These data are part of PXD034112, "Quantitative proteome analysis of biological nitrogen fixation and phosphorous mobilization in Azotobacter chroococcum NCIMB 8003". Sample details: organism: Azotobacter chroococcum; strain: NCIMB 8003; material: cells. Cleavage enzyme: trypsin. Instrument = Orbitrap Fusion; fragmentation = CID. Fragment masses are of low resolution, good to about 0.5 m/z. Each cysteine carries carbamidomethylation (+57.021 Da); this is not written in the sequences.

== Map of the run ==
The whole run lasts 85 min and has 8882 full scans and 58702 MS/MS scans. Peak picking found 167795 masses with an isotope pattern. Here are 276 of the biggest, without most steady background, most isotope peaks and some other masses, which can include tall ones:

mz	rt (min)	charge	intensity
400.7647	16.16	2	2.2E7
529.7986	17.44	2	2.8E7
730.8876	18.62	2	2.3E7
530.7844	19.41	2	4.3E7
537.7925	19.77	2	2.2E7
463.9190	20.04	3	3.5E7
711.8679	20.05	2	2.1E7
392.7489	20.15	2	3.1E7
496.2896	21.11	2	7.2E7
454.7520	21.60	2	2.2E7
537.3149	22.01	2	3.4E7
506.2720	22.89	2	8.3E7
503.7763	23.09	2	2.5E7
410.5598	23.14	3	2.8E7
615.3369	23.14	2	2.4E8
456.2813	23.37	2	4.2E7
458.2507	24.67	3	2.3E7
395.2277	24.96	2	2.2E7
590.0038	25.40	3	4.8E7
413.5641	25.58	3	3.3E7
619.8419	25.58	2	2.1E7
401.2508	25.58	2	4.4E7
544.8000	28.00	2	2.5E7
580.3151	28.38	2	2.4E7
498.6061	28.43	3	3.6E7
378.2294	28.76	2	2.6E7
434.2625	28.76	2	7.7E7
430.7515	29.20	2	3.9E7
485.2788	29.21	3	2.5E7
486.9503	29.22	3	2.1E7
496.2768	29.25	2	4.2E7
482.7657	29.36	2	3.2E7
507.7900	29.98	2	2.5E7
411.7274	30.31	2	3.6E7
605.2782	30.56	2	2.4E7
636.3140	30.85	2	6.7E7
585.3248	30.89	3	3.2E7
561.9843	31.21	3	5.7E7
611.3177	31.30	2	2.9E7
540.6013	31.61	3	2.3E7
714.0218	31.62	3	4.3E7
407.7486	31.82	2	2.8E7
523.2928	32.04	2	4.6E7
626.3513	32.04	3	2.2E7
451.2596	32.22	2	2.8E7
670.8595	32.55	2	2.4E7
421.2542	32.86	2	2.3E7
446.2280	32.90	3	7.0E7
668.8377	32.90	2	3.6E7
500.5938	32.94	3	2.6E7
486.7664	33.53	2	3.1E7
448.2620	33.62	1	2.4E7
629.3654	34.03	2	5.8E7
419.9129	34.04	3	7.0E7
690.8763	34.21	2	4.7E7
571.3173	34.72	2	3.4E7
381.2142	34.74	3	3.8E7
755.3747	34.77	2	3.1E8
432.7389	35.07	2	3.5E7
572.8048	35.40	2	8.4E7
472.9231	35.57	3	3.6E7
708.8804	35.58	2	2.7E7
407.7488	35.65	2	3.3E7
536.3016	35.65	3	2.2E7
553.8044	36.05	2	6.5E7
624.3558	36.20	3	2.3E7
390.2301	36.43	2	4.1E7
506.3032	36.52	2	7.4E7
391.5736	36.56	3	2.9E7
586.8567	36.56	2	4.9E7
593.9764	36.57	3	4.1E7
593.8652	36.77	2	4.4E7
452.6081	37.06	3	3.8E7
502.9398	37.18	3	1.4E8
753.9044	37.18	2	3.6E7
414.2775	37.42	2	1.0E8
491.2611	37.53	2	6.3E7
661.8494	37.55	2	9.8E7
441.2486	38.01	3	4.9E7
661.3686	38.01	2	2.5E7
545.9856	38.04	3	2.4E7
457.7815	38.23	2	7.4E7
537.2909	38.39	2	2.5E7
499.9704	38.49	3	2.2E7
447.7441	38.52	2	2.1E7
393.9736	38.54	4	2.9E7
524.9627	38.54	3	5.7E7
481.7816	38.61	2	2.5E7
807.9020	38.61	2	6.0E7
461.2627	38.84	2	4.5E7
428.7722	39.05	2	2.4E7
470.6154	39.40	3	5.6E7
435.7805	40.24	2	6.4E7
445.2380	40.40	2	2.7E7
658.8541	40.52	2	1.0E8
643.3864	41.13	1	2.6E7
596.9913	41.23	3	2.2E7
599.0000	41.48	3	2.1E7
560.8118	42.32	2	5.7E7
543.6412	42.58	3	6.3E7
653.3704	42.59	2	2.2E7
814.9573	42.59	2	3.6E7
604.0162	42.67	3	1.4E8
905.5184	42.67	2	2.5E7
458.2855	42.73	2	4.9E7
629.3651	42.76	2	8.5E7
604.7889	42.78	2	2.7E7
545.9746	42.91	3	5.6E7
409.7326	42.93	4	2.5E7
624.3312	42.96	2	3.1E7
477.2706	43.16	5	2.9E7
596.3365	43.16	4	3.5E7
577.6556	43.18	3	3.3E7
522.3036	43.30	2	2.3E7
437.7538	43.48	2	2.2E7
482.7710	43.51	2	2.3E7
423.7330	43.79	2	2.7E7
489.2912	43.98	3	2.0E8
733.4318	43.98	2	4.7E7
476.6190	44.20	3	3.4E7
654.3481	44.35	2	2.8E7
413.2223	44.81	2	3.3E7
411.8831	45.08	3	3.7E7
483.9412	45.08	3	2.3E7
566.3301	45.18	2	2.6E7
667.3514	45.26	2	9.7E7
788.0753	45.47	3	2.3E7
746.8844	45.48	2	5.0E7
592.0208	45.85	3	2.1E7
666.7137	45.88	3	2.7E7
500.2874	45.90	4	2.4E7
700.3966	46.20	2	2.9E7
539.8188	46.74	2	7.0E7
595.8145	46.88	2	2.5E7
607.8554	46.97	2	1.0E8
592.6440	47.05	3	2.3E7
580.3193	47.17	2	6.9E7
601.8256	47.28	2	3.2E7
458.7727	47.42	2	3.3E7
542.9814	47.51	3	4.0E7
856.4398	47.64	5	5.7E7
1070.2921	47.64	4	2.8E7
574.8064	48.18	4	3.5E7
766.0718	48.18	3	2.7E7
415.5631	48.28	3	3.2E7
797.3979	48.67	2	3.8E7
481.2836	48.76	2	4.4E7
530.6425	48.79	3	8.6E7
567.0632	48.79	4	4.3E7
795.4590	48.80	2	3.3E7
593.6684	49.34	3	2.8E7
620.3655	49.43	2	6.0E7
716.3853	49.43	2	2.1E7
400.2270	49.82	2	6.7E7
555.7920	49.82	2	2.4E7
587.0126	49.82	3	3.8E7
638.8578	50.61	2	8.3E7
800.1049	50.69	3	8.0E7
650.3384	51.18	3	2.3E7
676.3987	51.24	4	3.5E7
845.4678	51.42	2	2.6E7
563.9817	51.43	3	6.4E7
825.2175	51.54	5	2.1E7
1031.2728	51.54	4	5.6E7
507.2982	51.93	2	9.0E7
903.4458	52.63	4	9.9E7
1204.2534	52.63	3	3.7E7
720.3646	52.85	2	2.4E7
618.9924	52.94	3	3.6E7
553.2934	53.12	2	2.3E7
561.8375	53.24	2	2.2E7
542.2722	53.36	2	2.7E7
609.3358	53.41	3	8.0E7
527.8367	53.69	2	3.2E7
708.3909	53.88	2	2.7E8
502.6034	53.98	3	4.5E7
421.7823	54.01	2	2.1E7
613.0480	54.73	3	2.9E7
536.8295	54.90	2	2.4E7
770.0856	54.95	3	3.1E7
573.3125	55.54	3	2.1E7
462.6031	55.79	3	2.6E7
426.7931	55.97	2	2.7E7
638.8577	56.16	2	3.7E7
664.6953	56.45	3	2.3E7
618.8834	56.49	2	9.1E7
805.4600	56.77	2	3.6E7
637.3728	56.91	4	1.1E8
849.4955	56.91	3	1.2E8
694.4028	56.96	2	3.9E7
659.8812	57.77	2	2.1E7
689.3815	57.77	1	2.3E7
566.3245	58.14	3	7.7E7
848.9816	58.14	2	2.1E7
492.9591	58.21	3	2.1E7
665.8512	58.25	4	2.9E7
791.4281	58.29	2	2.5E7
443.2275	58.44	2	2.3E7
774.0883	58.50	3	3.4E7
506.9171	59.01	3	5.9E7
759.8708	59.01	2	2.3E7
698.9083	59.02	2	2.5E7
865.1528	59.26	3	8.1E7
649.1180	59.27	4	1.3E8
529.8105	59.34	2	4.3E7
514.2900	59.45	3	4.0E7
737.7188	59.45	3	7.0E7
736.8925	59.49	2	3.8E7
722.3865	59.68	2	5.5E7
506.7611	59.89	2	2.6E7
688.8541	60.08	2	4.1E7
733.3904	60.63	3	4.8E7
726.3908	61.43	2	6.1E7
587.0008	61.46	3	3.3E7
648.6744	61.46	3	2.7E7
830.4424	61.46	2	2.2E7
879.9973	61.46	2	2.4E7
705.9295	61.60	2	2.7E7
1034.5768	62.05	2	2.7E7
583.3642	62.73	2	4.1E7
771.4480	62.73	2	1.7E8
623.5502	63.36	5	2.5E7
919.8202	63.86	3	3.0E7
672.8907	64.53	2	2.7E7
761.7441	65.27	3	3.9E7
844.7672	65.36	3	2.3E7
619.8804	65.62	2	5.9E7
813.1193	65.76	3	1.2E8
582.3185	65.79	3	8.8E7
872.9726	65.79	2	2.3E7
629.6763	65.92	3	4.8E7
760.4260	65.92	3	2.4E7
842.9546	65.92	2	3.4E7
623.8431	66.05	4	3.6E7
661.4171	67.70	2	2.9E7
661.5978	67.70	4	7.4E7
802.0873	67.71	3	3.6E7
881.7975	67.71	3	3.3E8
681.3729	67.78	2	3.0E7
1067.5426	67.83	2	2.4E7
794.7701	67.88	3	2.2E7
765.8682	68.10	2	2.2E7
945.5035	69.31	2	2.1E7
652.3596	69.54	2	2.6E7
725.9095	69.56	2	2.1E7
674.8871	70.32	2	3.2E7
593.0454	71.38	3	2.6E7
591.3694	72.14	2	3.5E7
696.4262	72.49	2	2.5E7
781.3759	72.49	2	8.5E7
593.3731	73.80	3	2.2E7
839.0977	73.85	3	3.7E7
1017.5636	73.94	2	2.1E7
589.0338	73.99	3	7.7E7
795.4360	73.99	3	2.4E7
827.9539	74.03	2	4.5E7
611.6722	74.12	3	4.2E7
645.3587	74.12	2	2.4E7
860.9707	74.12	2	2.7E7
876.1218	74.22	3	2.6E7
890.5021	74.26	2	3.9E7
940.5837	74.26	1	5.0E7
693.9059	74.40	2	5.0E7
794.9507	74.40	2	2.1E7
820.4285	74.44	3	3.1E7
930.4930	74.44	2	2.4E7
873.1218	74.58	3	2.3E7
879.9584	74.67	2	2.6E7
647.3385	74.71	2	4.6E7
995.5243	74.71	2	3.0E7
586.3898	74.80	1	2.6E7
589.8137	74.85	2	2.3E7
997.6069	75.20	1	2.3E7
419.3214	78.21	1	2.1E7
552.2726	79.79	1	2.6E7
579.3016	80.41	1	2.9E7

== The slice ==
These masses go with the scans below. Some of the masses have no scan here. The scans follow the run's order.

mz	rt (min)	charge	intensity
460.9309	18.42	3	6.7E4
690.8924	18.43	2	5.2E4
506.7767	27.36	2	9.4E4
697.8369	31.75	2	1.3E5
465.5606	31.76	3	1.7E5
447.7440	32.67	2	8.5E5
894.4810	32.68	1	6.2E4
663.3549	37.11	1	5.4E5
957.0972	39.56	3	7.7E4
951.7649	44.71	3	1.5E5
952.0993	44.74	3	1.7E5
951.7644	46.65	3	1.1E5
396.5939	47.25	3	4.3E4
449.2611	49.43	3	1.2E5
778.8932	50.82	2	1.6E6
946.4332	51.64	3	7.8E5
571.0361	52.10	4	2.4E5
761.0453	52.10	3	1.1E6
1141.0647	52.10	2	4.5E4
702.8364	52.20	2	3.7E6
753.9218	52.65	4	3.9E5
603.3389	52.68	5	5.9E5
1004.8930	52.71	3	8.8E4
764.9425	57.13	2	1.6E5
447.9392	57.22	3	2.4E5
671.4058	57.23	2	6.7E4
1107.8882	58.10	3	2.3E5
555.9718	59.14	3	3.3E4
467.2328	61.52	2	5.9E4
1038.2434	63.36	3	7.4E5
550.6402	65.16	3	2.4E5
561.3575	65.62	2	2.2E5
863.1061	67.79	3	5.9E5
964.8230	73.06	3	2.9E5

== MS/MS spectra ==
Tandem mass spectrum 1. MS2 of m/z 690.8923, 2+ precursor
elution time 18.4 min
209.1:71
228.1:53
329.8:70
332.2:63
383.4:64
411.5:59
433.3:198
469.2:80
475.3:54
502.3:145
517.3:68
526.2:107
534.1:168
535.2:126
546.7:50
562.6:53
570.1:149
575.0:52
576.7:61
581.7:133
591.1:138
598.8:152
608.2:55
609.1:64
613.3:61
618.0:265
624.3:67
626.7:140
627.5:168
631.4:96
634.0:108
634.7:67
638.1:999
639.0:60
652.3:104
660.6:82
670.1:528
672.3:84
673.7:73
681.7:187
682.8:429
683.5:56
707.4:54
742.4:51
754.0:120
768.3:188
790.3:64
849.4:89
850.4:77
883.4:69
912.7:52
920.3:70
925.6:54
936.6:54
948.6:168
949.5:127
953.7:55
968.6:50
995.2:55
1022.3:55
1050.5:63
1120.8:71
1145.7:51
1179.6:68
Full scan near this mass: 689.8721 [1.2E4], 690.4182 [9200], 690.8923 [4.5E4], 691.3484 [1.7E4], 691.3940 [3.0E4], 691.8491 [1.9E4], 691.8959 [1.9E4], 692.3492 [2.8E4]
What each peak is:
- 332.2: y3
- 433.3: y4
- 631.4: y6
- 768.3: y7
- 953.7: y9
- 598.8: y11++
- 849.4: b8
- 948.6: b9
- 1120.8: b11
- 618.0: b12++
- 936.6: y9-NH3
- 1179.6: y11-NH3
- 681.7: precursor-H2O++
- 682.8: precursor-NH3++
- 949.5: b9 iso1
Assignment: AIENGKHVVTANK, 0.99

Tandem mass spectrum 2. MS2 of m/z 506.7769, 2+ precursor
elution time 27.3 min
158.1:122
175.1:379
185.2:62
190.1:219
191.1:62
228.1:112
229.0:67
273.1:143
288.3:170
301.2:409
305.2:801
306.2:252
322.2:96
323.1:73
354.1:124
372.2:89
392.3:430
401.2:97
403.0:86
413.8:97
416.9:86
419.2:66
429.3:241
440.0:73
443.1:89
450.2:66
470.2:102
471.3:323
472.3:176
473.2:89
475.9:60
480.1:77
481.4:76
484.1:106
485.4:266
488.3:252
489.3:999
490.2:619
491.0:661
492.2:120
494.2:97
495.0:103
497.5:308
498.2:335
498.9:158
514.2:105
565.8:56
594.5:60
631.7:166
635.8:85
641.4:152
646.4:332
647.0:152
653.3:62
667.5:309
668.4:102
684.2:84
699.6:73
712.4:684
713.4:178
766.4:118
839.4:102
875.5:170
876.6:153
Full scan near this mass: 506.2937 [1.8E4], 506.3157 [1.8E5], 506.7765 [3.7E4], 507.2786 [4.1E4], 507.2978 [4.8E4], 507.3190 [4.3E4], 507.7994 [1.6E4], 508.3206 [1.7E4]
What each peak is:
- 175.1: y1
- 641.4: y6
- 712.4: y7
- 875.5: y8
- 301.2: b2
- 372.2: b3
- 443.1: b4
- 684.2: b6
- 158.1: y1-NH3
- 354.1: b3-H2O
- 273.1: a2
- 498.2: precursor-H2O++
- 713.4: y7 iso1
Assignment: HYAAQLPGR, 0.85 or something else, 0.15

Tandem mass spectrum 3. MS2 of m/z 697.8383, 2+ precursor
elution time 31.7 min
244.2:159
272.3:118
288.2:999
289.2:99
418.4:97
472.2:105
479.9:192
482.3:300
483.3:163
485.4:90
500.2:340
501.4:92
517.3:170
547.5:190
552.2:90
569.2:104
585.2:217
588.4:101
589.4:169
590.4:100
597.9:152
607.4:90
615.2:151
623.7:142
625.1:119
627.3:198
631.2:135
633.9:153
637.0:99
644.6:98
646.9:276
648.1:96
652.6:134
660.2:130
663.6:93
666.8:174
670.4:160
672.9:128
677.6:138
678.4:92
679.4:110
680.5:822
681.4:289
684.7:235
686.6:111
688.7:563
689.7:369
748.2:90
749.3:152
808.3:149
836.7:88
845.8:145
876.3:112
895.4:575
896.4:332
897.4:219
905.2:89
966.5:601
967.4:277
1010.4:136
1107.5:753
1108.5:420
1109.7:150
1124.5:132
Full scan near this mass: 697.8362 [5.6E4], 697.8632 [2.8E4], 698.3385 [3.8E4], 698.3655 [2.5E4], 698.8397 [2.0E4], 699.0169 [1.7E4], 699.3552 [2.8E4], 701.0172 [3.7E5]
What each peak is:
- 288.2: y2
- 517.3: y5
- 588.4: y6
- 748.2: y7
- 895.4: y8
- 966.5: y9
- 633.9: y12++
- 500.2: b6
- 1107.5: b12
- 482.3: b6-H2O
- 472.2: a6
- 688.7: precursor-H2O++
- 501.4: b6 iso1
- 896.4: y8 iso1
- 967.4: y9 iso1
- 1108.5: b12 iso1
Assignment: GAGDKAFCAGGDIR, 0.95

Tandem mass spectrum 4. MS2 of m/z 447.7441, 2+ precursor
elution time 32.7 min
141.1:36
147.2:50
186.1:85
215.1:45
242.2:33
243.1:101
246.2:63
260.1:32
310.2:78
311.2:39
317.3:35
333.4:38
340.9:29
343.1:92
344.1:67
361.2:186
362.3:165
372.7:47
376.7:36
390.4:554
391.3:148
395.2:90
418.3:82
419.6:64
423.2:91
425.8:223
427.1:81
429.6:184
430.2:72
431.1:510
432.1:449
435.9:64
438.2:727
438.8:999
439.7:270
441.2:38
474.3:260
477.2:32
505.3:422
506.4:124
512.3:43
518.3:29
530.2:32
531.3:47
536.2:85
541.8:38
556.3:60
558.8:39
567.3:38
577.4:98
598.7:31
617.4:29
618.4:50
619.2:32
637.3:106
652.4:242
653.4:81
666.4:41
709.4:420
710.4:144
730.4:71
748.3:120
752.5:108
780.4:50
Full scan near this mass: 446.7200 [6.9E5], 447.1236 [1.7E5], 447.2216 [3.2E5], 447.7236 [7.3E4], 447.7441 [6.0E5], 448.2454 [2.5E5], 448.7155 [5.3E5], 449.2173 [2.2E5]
What each peak is:
- 147.2: y1
- 260.1: y2
- 317.3: y3
- 418.3: y4
- 505.3: y5
- 652.4: y6
- 709.4: y7
- 780.4: y8
- 186.1: b3
- 243.1: b4
- 477.2: b6
- 748.3: b9
- 242.2: y2-H2O
- 730.4: b9-H2O
- 215.1: a4
- 438.8: precursor-H2O++
- 506.4: y5 iso1
- 653.4: y6 iso1
- 710.4: y7 iso1
Assignment: GGAGFSTGIK, 0.99

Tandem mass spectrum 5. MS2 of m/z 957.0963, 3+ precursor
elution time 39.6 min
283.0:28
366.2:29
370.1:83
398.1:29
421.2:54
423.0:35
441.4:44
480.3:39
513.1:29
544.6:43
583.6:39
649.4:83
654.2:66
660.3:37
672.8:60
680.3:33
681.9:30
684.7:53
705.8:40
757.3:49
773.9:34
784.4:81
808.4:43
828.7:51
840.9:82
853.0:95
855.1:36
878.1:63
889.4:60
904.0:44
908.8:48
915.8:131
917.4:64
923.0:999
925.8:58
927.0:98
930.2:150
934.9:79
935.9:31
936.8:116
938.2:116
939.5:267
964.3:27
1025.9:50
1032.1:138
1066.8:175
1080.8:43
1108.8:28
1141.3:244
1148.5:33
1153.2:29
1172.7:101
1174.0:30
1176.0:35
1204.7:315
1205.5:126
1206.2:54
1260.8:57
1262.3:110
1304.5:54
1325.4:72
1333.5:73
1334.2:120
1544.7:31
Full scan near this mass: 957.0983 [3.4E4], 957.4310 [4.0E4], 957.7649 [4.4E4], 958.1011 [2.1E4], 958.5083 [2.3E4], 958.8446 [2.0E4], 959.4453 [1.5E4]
What each peak is:
- 649.4: y7
- 853.0: y16++
- 1066.8: y20++
- 1176.0: y22++
- 784.4: y22+++
- 1204.7: y23++
- 1304.5: y25++
- 938.2: y27+++
- 808.4: b9
- 915.8: b18++
- 1262.3: b25++
- 1148.5: b12-NH3
Assignment: GM[Oxidation]GSLGAM[Oxidation]AQTQGSSDRYFQDSSAGAEK, 0.90

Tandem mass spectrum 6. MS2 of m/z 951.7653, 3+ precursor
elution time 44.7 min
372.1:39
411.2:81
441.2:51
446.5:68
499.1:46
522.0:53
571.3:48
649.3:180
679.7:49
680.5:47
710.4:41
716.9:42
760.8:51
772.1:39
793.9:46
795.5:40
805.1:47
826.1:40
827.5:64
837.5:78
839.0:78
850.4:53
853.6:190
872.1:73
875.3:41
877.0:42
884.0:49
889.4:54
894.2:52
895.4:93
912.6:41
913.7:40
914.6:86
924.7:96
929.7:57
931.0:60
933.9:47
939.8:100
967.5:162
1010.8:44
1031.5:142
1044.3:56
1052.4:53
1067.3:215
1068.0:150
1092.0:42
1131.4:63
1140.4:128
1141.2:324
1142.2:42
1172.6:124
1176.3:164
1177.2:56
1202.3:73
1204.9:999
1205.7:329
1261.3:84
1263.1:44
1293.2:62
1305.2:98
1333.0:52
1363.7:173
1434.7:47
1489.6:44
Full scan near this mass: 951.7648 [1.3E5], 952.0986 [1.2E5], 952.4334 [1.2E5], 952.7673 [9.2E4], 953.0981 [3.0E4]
Relative to scan 5, this peptide measures about 15.99 Da lighter. Recurring here: scan 5's y7, y20++, y22++ and y23++.
What each peak is:
- 649.3: y7
- 967.5: y18++
- 1031.5: y19++
- 1067.3: y20++
- 1140.4: y21++
- 1176.3: y22++
- 1204.9: y23++
- 1261.3: y24++
- 1363.7: b15-NH3
Assignment: GMGSLGAM[Oxidation]AQTQGSSDRYFQDSSAGAEK, 0.90

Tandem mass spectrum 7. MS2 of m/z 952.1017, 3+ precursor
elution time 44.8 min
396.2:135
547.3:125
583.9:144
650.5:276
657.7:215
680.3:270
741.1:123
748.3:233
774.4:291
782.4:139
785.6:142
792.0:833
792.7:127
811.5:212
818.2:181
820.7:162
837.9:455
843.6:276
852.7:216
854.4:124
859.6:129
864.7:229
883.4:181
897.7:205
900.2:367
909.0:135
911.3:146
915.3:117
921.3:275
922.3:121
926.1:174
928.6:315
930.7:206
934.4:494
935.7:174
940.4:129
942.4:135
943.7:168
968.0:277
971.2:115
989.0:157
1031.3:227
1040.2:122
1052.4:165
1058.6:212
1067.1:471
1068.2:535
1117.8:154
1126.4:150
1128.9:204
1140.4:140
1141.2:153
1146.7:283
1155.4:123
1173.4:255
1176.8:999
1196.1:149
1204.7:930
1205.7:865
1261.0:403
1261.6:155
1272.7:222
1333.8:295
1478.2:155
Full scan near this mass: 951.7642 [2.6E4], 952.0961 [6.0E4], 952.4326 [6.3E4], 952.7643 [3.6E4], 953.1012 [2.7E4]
What each peak is:
- 852.7: y16++
- 1067.1: y20++
- 1140.4: y21++
- 1204.7: y23++
- 1261.0: y24++
- 748.3: b16++
- 1146.7: b22++
- 774.4: b9-H2O
Assignment: GMGSLGAM[Oxidation]AQTQGSSDRYFQDSSAGAEK selected as M+1, 0.80 or something else, 0.20

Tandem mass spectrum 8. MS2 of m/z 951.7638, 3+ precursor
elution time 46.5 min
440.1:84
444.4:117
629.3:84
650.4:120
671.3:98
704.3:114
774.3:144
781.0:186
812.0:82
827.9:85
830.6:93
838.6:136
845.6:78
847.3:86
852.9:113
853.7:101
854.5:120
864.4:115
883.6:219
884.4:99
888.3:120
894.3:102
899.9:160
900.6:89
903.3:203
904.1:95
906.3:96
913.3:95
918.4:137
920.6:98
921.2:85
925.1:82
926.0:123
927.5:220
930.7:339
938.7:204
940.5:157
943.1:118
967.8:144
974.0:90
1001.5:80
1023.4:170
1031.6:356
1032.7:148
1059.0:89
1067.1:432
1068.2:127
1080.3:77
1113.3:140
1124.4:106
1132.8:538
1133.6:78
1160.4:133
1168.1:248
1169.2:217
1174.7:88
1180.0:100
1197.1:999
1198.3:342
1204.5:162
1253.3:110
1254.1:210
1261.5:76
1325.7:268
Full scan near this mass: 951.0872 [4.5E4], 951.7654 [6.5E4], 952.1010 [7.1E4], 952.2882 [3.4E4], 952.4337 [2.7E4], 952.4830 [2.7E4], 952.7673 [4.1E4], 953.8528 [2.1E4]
The same precursor as scan 6, but 2 min later. A modification may sit on another residue here, which would move the fragments between the two sites. Recurring here: scan 6's y18++, y19++ and y20++.
What each peak is:
- 781.0: y14++
- 852.9: y16++
- 967.8: y18++
- 1031.6: y19++
- 1067.1: y20++
- 1132.8: y21++
- 1168.1: y22++
- 1253.3: y24++
- 920.6: b10
- 1254.1: b25++
- 774.3: b9-H2O
Assignment: GM[Oxidation]GSLGAMAQTQGSSDRYFQDSSAGAEK, 0.80 or GMGSLGAM[Oxidation]AQTQGSSDRYFQDSSAGAEK, 0.05
The doubt is over which residue is modified.

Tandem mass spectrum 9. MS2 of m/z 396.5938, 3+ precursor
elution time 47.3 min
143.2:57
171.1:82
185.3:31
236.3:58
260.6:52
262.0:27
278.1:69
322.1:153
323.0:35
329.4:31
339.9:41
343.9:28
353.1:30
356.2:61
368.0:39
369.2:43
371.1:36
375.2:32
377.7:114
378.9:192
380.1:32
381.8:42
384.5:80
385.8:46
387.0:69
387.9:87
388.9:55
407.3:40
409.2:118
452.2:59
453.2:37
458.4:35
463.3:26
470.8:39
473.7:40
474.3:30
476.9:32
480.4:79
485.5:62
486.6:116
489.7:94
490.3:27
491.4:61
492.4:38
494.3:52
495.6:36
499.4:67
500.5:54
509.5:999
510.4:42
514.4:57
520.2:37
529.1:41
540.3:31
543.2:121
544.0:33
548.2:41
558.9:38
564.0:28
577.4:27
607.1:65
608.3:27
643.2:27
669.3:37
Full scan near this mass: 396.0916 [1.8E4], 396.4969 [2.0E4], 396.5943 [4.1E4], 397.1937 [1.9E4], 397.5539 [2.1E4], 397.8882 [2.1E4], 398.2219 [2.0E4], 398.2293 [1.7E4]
What each peak is:
- 407.3: y3
- 577.4: y5
- 509.5: y9++
- 171.1: b2
- 540.3: b5
Assignment: AVLKQAGLLFK, 0.80 or something else, 0.20

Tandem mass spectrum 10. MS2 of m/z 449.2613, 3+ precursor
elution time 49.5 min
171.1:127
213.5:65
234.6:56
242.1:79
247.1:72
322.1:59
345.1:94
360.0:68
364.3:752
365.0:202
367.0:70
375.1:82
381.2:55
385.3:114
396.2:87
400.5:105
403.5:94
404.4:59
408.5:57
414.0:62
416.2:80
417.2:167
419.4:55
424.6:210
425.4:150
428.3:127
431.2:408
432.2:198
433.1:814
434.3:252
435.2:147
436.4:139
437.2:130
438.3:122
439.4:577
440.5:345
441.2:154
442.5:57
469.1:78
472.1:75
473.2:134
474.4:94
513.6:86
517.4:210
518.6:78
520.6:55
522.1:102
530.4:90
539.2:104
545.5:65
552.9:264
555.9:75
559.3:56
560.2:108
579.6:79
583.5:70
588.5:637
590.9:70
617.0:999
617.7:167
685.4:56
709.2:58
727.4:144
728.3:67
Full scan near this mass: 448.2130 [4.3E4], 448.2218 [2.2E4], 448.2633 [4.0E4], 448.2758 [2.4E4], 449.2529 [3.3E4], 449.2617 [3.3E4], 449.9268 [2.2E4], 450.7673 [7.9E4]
What each peak is:
- 367.0: y7++
- 424.6: y8++
- 517.4: y10++
- 552.9: y11++
- 588.5: y12++
- 617.0: y13++
- 171.1: b2
- 242.1: b3
- 727.4: b8
- 364.3: b8++
- 417.2: y4-NH3
- 728.3: b8 iso1
Assignment: LGAASVDLGKMVGK, 0.98

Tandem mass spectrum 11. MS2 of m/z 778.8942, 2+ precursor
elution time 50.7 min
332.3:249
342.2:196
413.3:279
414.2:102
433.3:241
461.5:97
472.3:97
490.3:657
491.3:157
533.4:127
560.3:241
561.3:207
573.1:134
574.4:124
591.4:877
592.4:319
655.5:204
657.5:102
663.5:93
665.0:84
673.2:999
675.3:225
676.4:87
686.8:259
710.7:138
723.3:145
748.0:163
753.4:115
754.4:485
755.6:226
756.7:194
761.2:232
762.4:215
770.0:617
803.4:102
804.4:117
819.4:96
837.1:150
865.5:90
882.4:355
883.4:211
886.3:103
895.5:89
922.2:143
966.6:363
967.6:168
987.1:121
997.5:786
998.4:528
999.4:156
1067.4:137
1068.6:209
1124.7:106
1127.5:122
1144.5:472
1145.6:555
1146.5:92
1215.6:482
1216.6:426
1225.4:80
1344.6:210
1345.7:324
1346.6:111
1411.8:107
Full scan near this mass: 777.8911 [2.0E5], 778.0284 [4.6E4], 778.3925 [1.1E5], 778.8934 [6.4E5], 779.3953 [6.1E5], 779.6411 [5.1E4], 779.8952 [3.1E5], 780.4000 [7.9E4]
What each peak is:
- 332.3: y3
- 433.3: y4
- 490.3: y5
- 591.4: y6
- 754.4: y7
- 882.4: y8
- 997.5: y9
- 1144.5: y10
- 1215.6: y11
- 1344.6: y12
- 673.2: y12++
- 342.2: b3
- 413.3: b4
- 560.3: b5
- 675.3: b6
- 803.4: b7
- 966.6: b8
- 1067.4: b9
- 1124.7: b10
- 1225.4: b11
- 770.0: precursor-H2O++
- 414.2: b4 iso1
- 491.3: y5 iso1
- 592.4: y6 iso1
- 676.4: b6 iso1
- 883.4: y8 iso1
- 967.6: b8 iso1
- 998.4: y9 iso1
- 1216.6: y11 iso1
Assignment: LVEAFDQYTGTNAK, 0.99

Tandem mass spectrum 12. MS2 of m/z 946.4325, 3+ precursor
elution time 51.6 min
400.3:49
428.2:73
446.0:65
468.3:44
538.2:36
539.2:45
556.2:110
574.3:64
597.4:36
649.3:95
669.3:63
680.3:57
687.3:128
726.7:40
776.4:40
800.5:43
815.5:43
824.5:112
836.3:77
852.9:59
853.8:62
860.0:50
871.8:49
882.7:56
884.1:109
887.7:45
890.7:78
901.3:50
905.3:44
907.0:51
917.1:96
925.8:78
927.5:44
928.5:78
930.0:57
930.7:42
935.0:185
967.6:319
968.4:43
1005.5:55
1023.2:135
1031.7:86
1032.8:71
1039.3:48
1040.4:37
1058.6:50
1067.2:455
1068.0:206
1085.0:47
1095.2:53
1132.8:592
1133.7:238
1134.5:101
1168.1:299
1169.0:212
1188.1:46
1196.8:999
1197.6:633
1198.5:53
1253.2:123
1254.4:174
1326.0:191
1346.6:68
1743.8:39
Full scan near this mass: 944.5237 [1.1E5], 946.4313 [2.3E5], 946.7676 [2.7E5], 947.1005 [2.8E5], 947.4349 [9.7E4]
Against scan 6, the neutral mass is about 16.00 Da lighter. Shared peaks include scan 6's y7, y18++, y19++ and y20++. Shifted by that mass, divided by the ion's charge: that scan's y21++ to 1132.8, y22++ to 1168.1, y23++ to 1196.8, y24++ to 1253.2.
What each peak is:
- 649.3: y7
- 1039.3: y10
- 824.5: y15++
- 852.9: y16++
- 917.1: y17++
- 967.6: y18++
- 1031.7: y19++
- 1067.2: y20++
- 1132.8: y21++
- 1168.1: y22++
- 1196.8: y23++
- 1253.2: y24++
- 884.1: y26+++
- 574.3: b7
- 776.4: b9
- 1005.5: b11
- 1095.2: b21++
- 815.5: y15-H2O++
- 428.2: b5-H2O
- 556.2: b7-H2O
- 687.3: b8-H2O
- 1040.4: y10 iso1
Assignment: GMGSLGAMAQTQGSSDRYFQDSSAGAEK, 0.90

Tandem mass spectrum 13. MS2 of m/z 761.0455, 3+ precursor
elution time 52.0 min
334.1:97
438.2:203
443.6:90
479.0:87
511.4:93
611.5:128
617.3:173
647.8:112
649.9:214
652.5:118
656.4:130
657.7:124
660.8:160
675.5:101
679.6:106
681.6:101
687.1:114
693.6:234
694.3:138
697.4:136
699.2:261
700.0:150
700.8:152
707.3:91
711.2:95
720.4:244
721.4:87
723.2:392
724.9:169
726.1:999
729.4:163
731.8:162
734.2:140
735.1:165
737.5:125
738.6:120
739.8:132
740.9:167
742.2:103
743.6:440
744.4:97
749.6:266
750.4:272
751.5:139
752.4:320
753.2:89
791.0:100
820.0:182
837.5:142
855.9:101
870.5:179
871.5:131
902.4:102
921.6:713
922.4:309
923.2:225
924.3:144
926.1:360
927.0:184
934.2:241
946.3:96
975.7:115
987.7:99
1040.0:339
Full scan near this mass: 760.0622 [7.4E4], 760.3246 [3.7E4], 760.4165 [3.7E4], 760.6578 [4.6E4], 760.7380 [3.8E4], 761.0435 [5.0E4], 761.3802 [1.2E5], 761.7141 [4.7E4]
What each peak is:
- 438.2: y4
- 837.5: y8
- 934.2: y16++
- 699.2: y18+++ or y12++
- 723.2: y7 or b12++
Assignment: ADEVQTLKYCVHNVADAYGK, 0.90

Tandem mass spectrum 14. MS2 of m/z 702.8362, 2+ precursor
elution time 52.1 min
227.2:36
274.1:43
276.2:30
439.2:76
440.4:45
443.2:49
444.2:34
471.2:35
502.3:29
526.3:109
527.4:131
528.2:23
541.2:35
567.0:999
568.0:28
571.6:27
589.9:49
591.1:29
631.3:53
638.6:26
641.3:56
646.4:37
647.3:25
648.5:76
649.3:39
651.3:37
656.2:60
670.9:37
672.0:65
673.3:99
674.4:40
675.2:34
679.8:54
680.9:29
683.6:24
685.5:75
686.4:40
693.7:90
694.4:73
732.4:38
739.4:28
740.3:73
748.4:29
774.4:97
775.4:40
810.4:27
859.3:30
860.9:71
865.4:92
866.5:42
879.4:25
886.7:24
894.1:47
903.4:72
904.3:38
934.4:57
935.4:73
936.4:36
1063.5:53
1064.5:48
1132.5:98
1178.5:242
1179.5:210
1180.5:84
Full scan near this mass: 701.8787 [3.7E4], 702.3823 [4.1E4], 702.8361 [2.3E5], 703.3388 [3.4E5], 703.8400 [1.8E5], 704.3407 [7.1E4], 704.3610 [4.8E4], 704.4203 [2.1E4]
What each peak is:
- 276.2: y2
- 439.2: y3
- 526.3: y4
- 673.3: y5
- 774.4: y6
- 934.4: y7
- 1063.5: y8
- 1178.5: y9
- 227.2: b2
- 471.2: b4
- 631.3: b5
- 732.4: b6
- 879.4: b7
- 443.2: a4
- 693.7: precursor-H2O++
- 674.4: y5 iso1
- 775.4: y6 iso1
- 1179.5: y9 iso1
Assignment: LIDECTFSYTR, 0.99

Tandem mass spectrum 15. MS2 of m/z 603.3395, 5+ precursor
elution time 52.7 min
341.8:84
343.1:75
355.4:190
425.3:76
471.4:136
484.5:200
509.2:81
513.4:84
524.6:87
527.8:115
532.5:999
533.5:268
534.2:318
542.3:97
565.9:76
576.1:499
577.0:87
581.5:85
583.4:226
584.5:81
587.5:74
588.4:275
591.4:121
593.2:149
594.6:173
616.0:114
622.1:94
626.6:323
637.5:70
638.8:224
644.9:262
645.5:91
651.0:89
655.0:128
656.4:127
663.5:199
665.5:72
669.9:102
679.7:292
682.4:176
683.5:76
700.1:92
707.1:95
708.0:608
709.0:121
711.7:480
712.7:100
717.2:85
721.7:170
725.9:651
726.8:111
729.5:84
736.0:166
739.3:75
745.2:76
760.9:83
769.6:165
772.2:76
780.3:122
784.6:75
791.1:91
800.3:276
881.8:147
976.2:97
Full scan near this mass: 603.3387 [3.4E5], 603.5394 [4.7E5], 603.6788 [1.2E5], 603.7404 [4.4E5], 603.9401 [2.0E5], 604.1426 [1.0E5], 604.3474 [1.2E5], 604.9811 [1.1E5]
What each peak is:
- 425.3: y3
- 583.4: y5
- 682.4: y6
- 532.5: y11++
- 576.1: y12++
- 626.6: y13++
- 708.0: y14++
- 745.2: b7
- 736.0: b14++
- 800.3: b15++
- 881.8: b16++
- 725.9: b21+++
- 665.5: y6-NH3
- 584.5: y5 iso1
- 683.5: y6 iso1
Assignment: LGQVLFSDKKTPGVQYTSPGAGVVSAIHR, 0.90

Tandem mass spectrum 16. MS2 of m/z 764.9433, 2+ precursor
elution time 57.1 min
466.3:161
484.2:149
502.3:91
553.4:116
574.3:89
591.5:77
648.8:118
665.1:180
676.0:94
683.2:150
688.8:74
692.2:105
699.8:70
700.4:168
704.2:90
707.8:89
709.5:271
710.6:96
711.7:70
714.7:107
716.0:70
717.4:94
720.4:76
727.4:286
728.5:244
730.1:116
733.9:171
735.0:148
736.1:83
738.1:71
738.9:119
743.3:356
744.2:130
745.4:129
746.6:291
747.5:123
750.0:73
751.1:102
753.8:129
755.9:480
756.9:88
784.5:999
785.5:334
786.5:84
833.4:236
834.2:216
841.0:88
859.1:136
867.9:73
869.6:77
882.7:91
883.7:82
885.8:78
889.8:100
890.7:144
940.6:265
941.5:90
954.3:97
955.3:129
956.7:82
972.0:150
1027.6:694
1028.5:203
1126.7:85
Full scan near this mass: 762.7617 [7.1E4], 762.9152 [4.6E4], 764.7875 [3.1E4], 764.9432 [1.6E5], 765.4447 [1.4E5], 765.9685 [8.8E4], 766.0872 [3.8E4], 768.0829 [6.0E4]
What each peak is:
- 574.3: y6
- 784.5: y8
- 940.6: y10
- 1027.6: y11
- 1126.7: y12
- 665.1: y14++
- 502.3: b5
- 484.2: b5-H2O
- 727.4: b8-H2O
- 755.9: precursor-H2O++
- 785.5: y8 iso1
- 941.5: y10 iso1
- 1028.5: y11 iso1
Assignment: TVTTVSGVPLAGDALK, 0.99

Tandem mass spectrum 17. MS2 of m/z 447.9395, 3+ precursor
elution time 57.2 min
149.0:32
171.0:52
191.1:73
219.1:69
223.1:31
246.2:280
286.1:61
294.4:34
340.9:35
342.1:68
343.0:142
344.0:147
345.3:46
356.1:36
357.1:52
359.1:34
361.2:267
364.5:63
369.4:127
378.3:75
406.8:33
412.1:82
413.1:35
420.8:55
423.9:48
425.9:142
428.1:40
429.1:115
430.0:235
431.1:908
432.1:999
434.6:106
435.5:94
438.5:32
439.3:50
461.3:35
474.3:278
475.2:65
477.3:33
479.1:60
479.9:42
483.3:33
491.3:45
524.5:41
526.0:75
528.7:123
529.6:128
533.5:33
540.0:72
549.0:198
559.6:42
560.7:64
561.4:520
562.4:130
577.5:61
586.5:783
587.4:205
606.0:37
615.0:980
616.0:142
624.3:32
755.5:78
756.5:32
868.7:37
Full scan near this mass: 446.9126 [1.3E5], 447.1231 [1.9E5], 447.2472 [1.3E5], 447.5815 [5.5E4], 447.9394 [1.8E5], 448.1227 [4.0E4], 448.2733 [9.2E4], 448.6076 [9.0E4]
What each peak is:
- 246.2: y2
- 361.2: y3
- 474.3: y4
- 587.4: y5
- 528.7: y9++
- 586.5: y10++
- 615.0: y11++
- 171.0: b2
- 286.1: b3
- 755.5: b7
- 378.3: b7++
- 868.7: b8
- 434.6: b8++
- 491.3: b9++
- 549.0: b10++
- 369.4: b7-H2O++
- 425.9: b8-H2O++
- 475.2: y4 iso1
- 756.5: b7 iso1
Assignment: LGDVRLTLLDAR, 0.99

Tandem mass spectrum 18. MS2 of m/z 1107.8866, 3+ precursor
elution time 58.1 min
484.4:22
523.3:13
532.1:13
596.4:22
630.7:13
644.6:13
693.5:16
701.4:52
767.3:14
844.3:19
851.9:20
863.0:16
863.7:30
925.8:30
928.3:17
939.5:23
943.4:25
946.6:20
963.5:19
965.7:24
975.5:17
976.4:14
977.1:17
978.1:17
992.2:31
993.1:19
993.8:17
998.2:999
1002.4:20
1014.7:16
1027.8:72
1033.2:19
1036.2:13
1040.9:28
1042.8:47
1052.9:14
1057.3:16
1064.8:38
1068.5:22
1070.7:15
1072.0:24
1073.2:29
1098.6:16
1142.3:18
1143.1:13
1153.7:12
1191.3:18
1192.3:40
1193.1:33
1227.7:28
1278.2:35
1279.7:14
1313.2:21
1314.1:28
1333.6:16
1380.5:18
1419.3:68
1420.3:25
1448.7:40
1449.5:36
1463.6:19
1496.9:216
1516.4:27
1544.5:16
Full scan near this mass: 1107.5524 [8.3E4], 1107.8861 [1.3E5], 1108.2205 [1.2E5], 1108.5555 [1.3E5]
What each peak is:
- 1027.8: y20++
- 1192.3: y23++
- 1227.7: y24++
- 1496.9: y30++
- 998.2: y30+++
- 484.4: b5
- 939.5: b10
Assignment: SLEPGPDATAVDDEPSPAGLPVRGEPAGQ[Deamidated]TSFR, 0.25 or SLEPGPDATAVDDEPSPAGLPVRGEPAGQTSFR selected as M+1, 0.25 or something else, 0.50
The 1 Da shift has two readings: isotope or deamidation.

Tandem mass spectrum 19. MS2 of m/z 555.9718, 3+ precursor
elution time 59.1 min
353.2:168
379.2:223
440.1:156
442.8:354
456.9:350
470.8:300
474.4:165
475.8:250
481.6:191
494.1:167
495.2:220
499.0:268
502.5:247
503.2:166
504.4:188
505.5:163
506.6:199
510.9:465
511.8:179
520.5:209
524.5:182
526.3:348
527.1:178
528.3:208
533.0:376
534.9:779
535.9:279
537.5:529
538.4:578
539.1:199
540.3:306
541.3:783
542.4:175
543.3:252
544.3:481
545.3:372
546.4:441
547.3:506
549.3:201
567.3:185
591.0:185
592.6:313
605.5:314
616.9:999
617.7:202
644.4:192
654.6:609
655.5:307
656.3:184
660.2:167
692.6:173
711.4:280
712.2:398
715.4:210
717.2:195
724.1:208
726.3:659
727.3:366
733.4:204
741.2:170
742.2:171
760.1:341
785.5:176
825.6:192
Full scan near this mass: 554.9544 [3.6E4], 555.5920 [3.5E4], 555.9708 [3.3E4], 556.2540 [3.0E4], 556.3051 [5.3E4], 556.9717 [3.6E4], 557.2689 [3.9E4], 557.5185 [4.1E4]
What each peak is:
- 379.2: y3
- 526.3: y4
- 726.3: y6
- 541.3: y9++
- 605.5: y10++
- 711.4: y12++
- 760.1: y13++
- 470.8: b8++
- 506.6: b9++
- 644.4: b11++
- 727.3: y6 iso1
Assignment: M[Oxidation]PLVQQKVAEFFGR, 0.99

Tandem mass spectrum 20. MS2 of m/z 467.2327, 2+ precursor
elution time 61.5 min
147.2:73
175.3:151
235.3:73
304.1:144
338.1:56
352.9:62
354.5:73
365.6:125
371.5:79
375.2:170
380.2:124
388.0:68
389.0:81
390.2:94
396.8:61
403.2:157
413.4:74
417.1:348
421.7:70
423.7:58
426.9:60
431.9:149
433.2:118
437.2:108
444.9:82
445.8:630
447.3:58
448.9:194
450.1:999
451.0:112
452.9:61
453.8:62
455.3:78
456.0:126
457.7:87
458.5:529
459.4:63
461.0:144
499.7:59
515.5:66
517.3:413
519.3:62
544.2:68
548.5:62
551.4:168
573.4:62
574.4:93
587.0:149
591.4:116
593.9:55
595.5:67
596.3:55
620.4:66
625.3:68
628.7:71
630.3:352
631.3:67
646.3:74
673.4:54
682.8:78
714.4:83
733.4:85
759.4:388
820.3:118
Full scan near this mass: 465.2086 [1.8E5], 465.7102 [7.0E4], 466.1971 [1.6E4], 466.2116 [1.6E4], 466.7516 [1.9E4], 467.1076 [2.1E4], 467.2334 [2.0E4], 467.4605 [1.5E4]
What each peak is:
- 175.3: y1
- 403.2: y3
- 517.3: y4
- 630.3: y5
- 304.1: b2
- 417.1: b3
- 646.3: b5
- 759.4: b6
- 458.5: precursor-H2O++
- 631.3: y5 iso1
Assignment: [Acetyl]-M[Oxidation]NLNDLR, 0.65 or something else, 0.35

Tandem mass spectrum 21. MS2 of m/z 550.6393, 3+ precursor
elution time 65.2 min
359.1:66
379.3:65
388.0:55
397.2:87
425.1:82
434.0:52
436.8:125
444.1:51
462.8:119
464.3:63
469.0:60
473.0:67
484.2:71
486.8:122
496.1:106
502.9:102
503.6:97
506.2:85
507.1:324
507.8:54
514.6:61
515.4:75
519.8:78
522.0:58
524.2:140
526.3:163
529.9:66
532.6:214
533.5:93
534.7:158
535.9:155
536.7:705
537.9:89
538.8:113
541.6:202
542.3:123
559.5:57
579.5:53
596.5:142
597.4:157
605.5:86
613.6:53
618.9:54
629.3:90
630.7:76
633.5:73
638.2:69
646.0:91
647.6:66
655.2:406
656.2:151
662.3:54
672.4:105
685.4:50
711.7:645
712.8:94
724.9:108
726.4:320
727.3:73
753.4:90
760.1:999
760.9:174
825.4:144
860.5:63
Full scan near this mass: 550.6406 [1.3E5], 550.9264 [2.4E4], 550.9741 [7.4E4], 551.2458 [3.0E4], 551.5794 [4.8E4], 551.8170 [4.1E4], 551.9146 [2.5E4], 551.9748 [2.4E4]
Compared with scan 19, the neutral mass is about 16.00 Da lighter. Shared peaks include that scan's y3, y4, y6, y9++, y10++, y12++ and y13++. Moved by the same mass, divided by the ion's charge: scan 19's b8++ to 462.8.
What each peak is:
- 379.3: y3
- 526.3: y4
- 655.2: y5
- 726.4: y6
- 541.6: y9++
- 605.5: y10++
- 711.7: y12++
- 760.1: y13++
- 507.1: y13+++
- 462.8: b8++
- 825.4: y7 or b7
- 656.2: y5 iso1
- 727.3: y6 iso1
Assignment: MPLVQQKVAEFFGR, 0.99

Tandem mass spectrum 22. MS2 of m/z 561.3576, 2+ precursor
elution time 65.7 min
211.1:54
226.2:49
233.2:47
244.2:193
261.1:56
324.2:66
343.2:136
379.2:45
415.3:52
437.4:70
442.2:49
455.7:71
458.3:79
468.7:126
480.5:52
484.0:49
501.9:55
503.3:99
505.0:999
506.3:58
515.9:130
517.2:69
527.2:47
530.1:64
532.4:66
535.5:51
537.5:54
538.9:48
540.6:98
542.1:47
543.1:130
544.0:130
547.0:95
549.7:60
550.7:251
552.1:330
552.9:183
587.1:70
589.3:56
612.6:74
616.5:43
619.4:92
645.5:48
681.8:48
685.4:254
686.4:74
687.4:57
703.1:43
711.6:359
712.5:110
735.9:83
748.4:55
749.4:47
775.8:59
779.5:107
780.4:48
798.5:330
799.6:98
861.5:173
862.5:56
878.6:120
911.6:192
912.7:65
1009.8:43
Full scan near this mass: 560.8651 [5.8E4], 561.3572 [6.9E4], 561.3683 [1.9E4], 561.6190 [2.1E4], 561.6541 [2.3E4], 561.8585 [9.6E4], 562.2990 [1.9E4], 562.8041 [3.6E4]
What each peak is:
- 244.2: y2
- 343.2: y3
- 458.3: y4
- 685.4: y6
- 798.5: y7
- 911.6: y8
- 505.0: y9++
- 211.1: b2
- 324.2: b3
- 437.4: b4
- 779.5: b7
- 878.6: b8
- 226.2: y2-H2O
- 861.5: b8-NH3
- 552.1: precursor-H2O++
- 686.4: y6 iso1
- 780.4: b7 iso1
- 799.6: y7 iso1
- 862.5: b8-NH3 iso1
- 912.7: y8 iso1
Assignment: LPIINLDVPK, 0.99

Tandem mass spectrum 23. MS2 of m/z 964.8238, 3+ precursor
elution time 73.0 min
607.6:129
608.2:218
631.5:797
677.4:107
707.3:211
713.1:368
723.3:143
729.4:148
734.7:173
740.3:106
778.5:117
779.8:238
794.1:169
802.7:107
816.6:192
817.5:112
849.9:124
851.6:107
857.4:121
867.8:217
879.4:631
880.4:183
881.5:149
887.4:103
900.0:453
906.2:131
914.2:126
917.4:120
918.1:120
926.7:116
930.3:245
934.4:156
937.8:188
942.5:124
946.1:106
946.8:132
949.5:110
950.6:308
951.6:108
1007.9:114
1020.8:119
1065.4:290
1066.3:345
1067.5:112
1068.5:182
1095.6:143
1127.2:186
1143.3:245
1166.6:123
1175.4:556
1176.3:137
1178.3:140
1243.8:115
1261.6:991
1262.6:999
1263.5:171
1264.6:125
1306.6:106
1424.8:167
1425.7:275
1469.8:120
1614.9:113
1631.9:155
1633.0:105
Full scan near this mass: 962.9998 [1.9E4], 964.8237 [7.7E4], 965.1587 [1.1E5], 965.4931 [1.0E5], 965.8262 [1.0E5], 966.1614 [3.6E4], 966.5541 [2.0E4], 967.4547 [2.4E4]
What each peak is:
- 608.2: y5
- 707.3: y6
- 879.4: y8
- 950.6: y9
- 1065.4: y10
- 1261.6: y12
- 631.5: y12++
- 713.1: y13++
- 1175.4: y21++
- 926.7: y25+++
- 740.3: b7
- 1095.6: b10
- 1631.9: b14
- 816.6: b14++
- 1143.3: b21++
- 949.5: b9-H2O
- 880.4: y8 iso1
- 951.6: y9 iso1
- 1633.0: b14 iso1
Assignment: DLSNNPVLNKPLYYPVDAGDVDNFGR, 0.90

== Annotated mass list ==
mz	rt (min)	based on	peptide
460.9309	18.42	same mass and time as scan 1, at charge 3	AIENGKHVVTANK
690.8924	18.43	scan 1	AIENGKHVVTANK
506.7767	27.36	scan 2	HYAAQLPGR
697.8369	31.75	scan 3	GAGDKAFCAGGDIR
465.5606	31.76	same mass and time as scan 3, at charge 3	GAGDKAFCAGGDIR
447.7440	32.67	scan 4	GGAGFSTGIK
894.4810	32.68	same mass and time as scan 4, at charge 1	GGAGFSTGIK
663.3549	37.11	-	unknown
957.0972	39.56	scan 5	GM[Oxidation]GSLGAM[Oxidation]AQTQGSSDRYFQDSSAGAEK
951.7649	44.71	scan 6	GMGSLGAM[Oxidation]AQTQGSSDRYFQDSSAGAEK
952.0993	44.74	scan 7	GMGSLGAM[Oxidation]AQTQGSSDRYFQDSSAGAEK selected as M+1 (uncertain)
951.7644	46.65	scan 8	GM[Oxidation]GSLGAMAQTQGSSDRYFQDSSAGAEK (site uncertain)
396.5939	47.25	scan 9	AVLKQAGLLFK (uncertain)
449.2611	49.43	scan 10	LGAASVDLGKMVGK
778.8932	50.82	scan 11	LVEAFDQYTGTNAK
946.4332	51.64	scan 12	GMGSLGAMAQTQGSSDRYFQDSSAGAEK
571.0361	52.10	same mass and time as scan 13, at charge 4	ADEVQTLKYCVHNVADAYGK
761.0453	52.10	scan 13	ADEVQTLKYCVHNVADAYGK
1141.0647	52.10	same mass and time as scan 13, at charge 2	ADEVQTLKYCVHNVADAYGK
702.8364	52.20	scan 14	LIDECTFSYTR
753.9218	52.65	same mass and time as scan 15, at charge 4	LGQVLFSDKKTPGVQYTSPGAGVVSAIHR
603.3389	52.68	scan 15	LGQVLFSDKKTPGVQYTSPGAGVVSAIHR
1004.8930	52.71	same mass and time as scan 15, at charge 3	LGQVLFSDKKTPGVQYTSPGAGVVSAIHR
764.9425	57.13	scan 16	TVTTVSGVPLAGDALK
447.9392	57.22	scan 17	LGDVRLTLLDAR
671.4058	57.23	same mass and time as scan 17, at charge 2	LGDVRLTLLDAR
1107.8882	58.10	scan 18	SLEPGPDATAVDDEPSPAGLPVRGEPAGQ[Deamidated]TSFR (only a guess)
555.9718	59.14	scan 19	M[Oxidation]PLVQQKVAEFFGR
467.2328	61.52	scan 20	[Acetyl]-M[Oxidation]NLNDLR (uncertain)
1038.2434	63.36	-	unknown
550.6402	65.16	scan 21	MPLVQQKVAEFFGR
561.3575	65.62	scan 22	LPIINLDVPK
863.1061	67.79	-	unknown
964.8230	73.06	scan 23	DLSNNPVLNKPLYYPVDAGDVDNFGR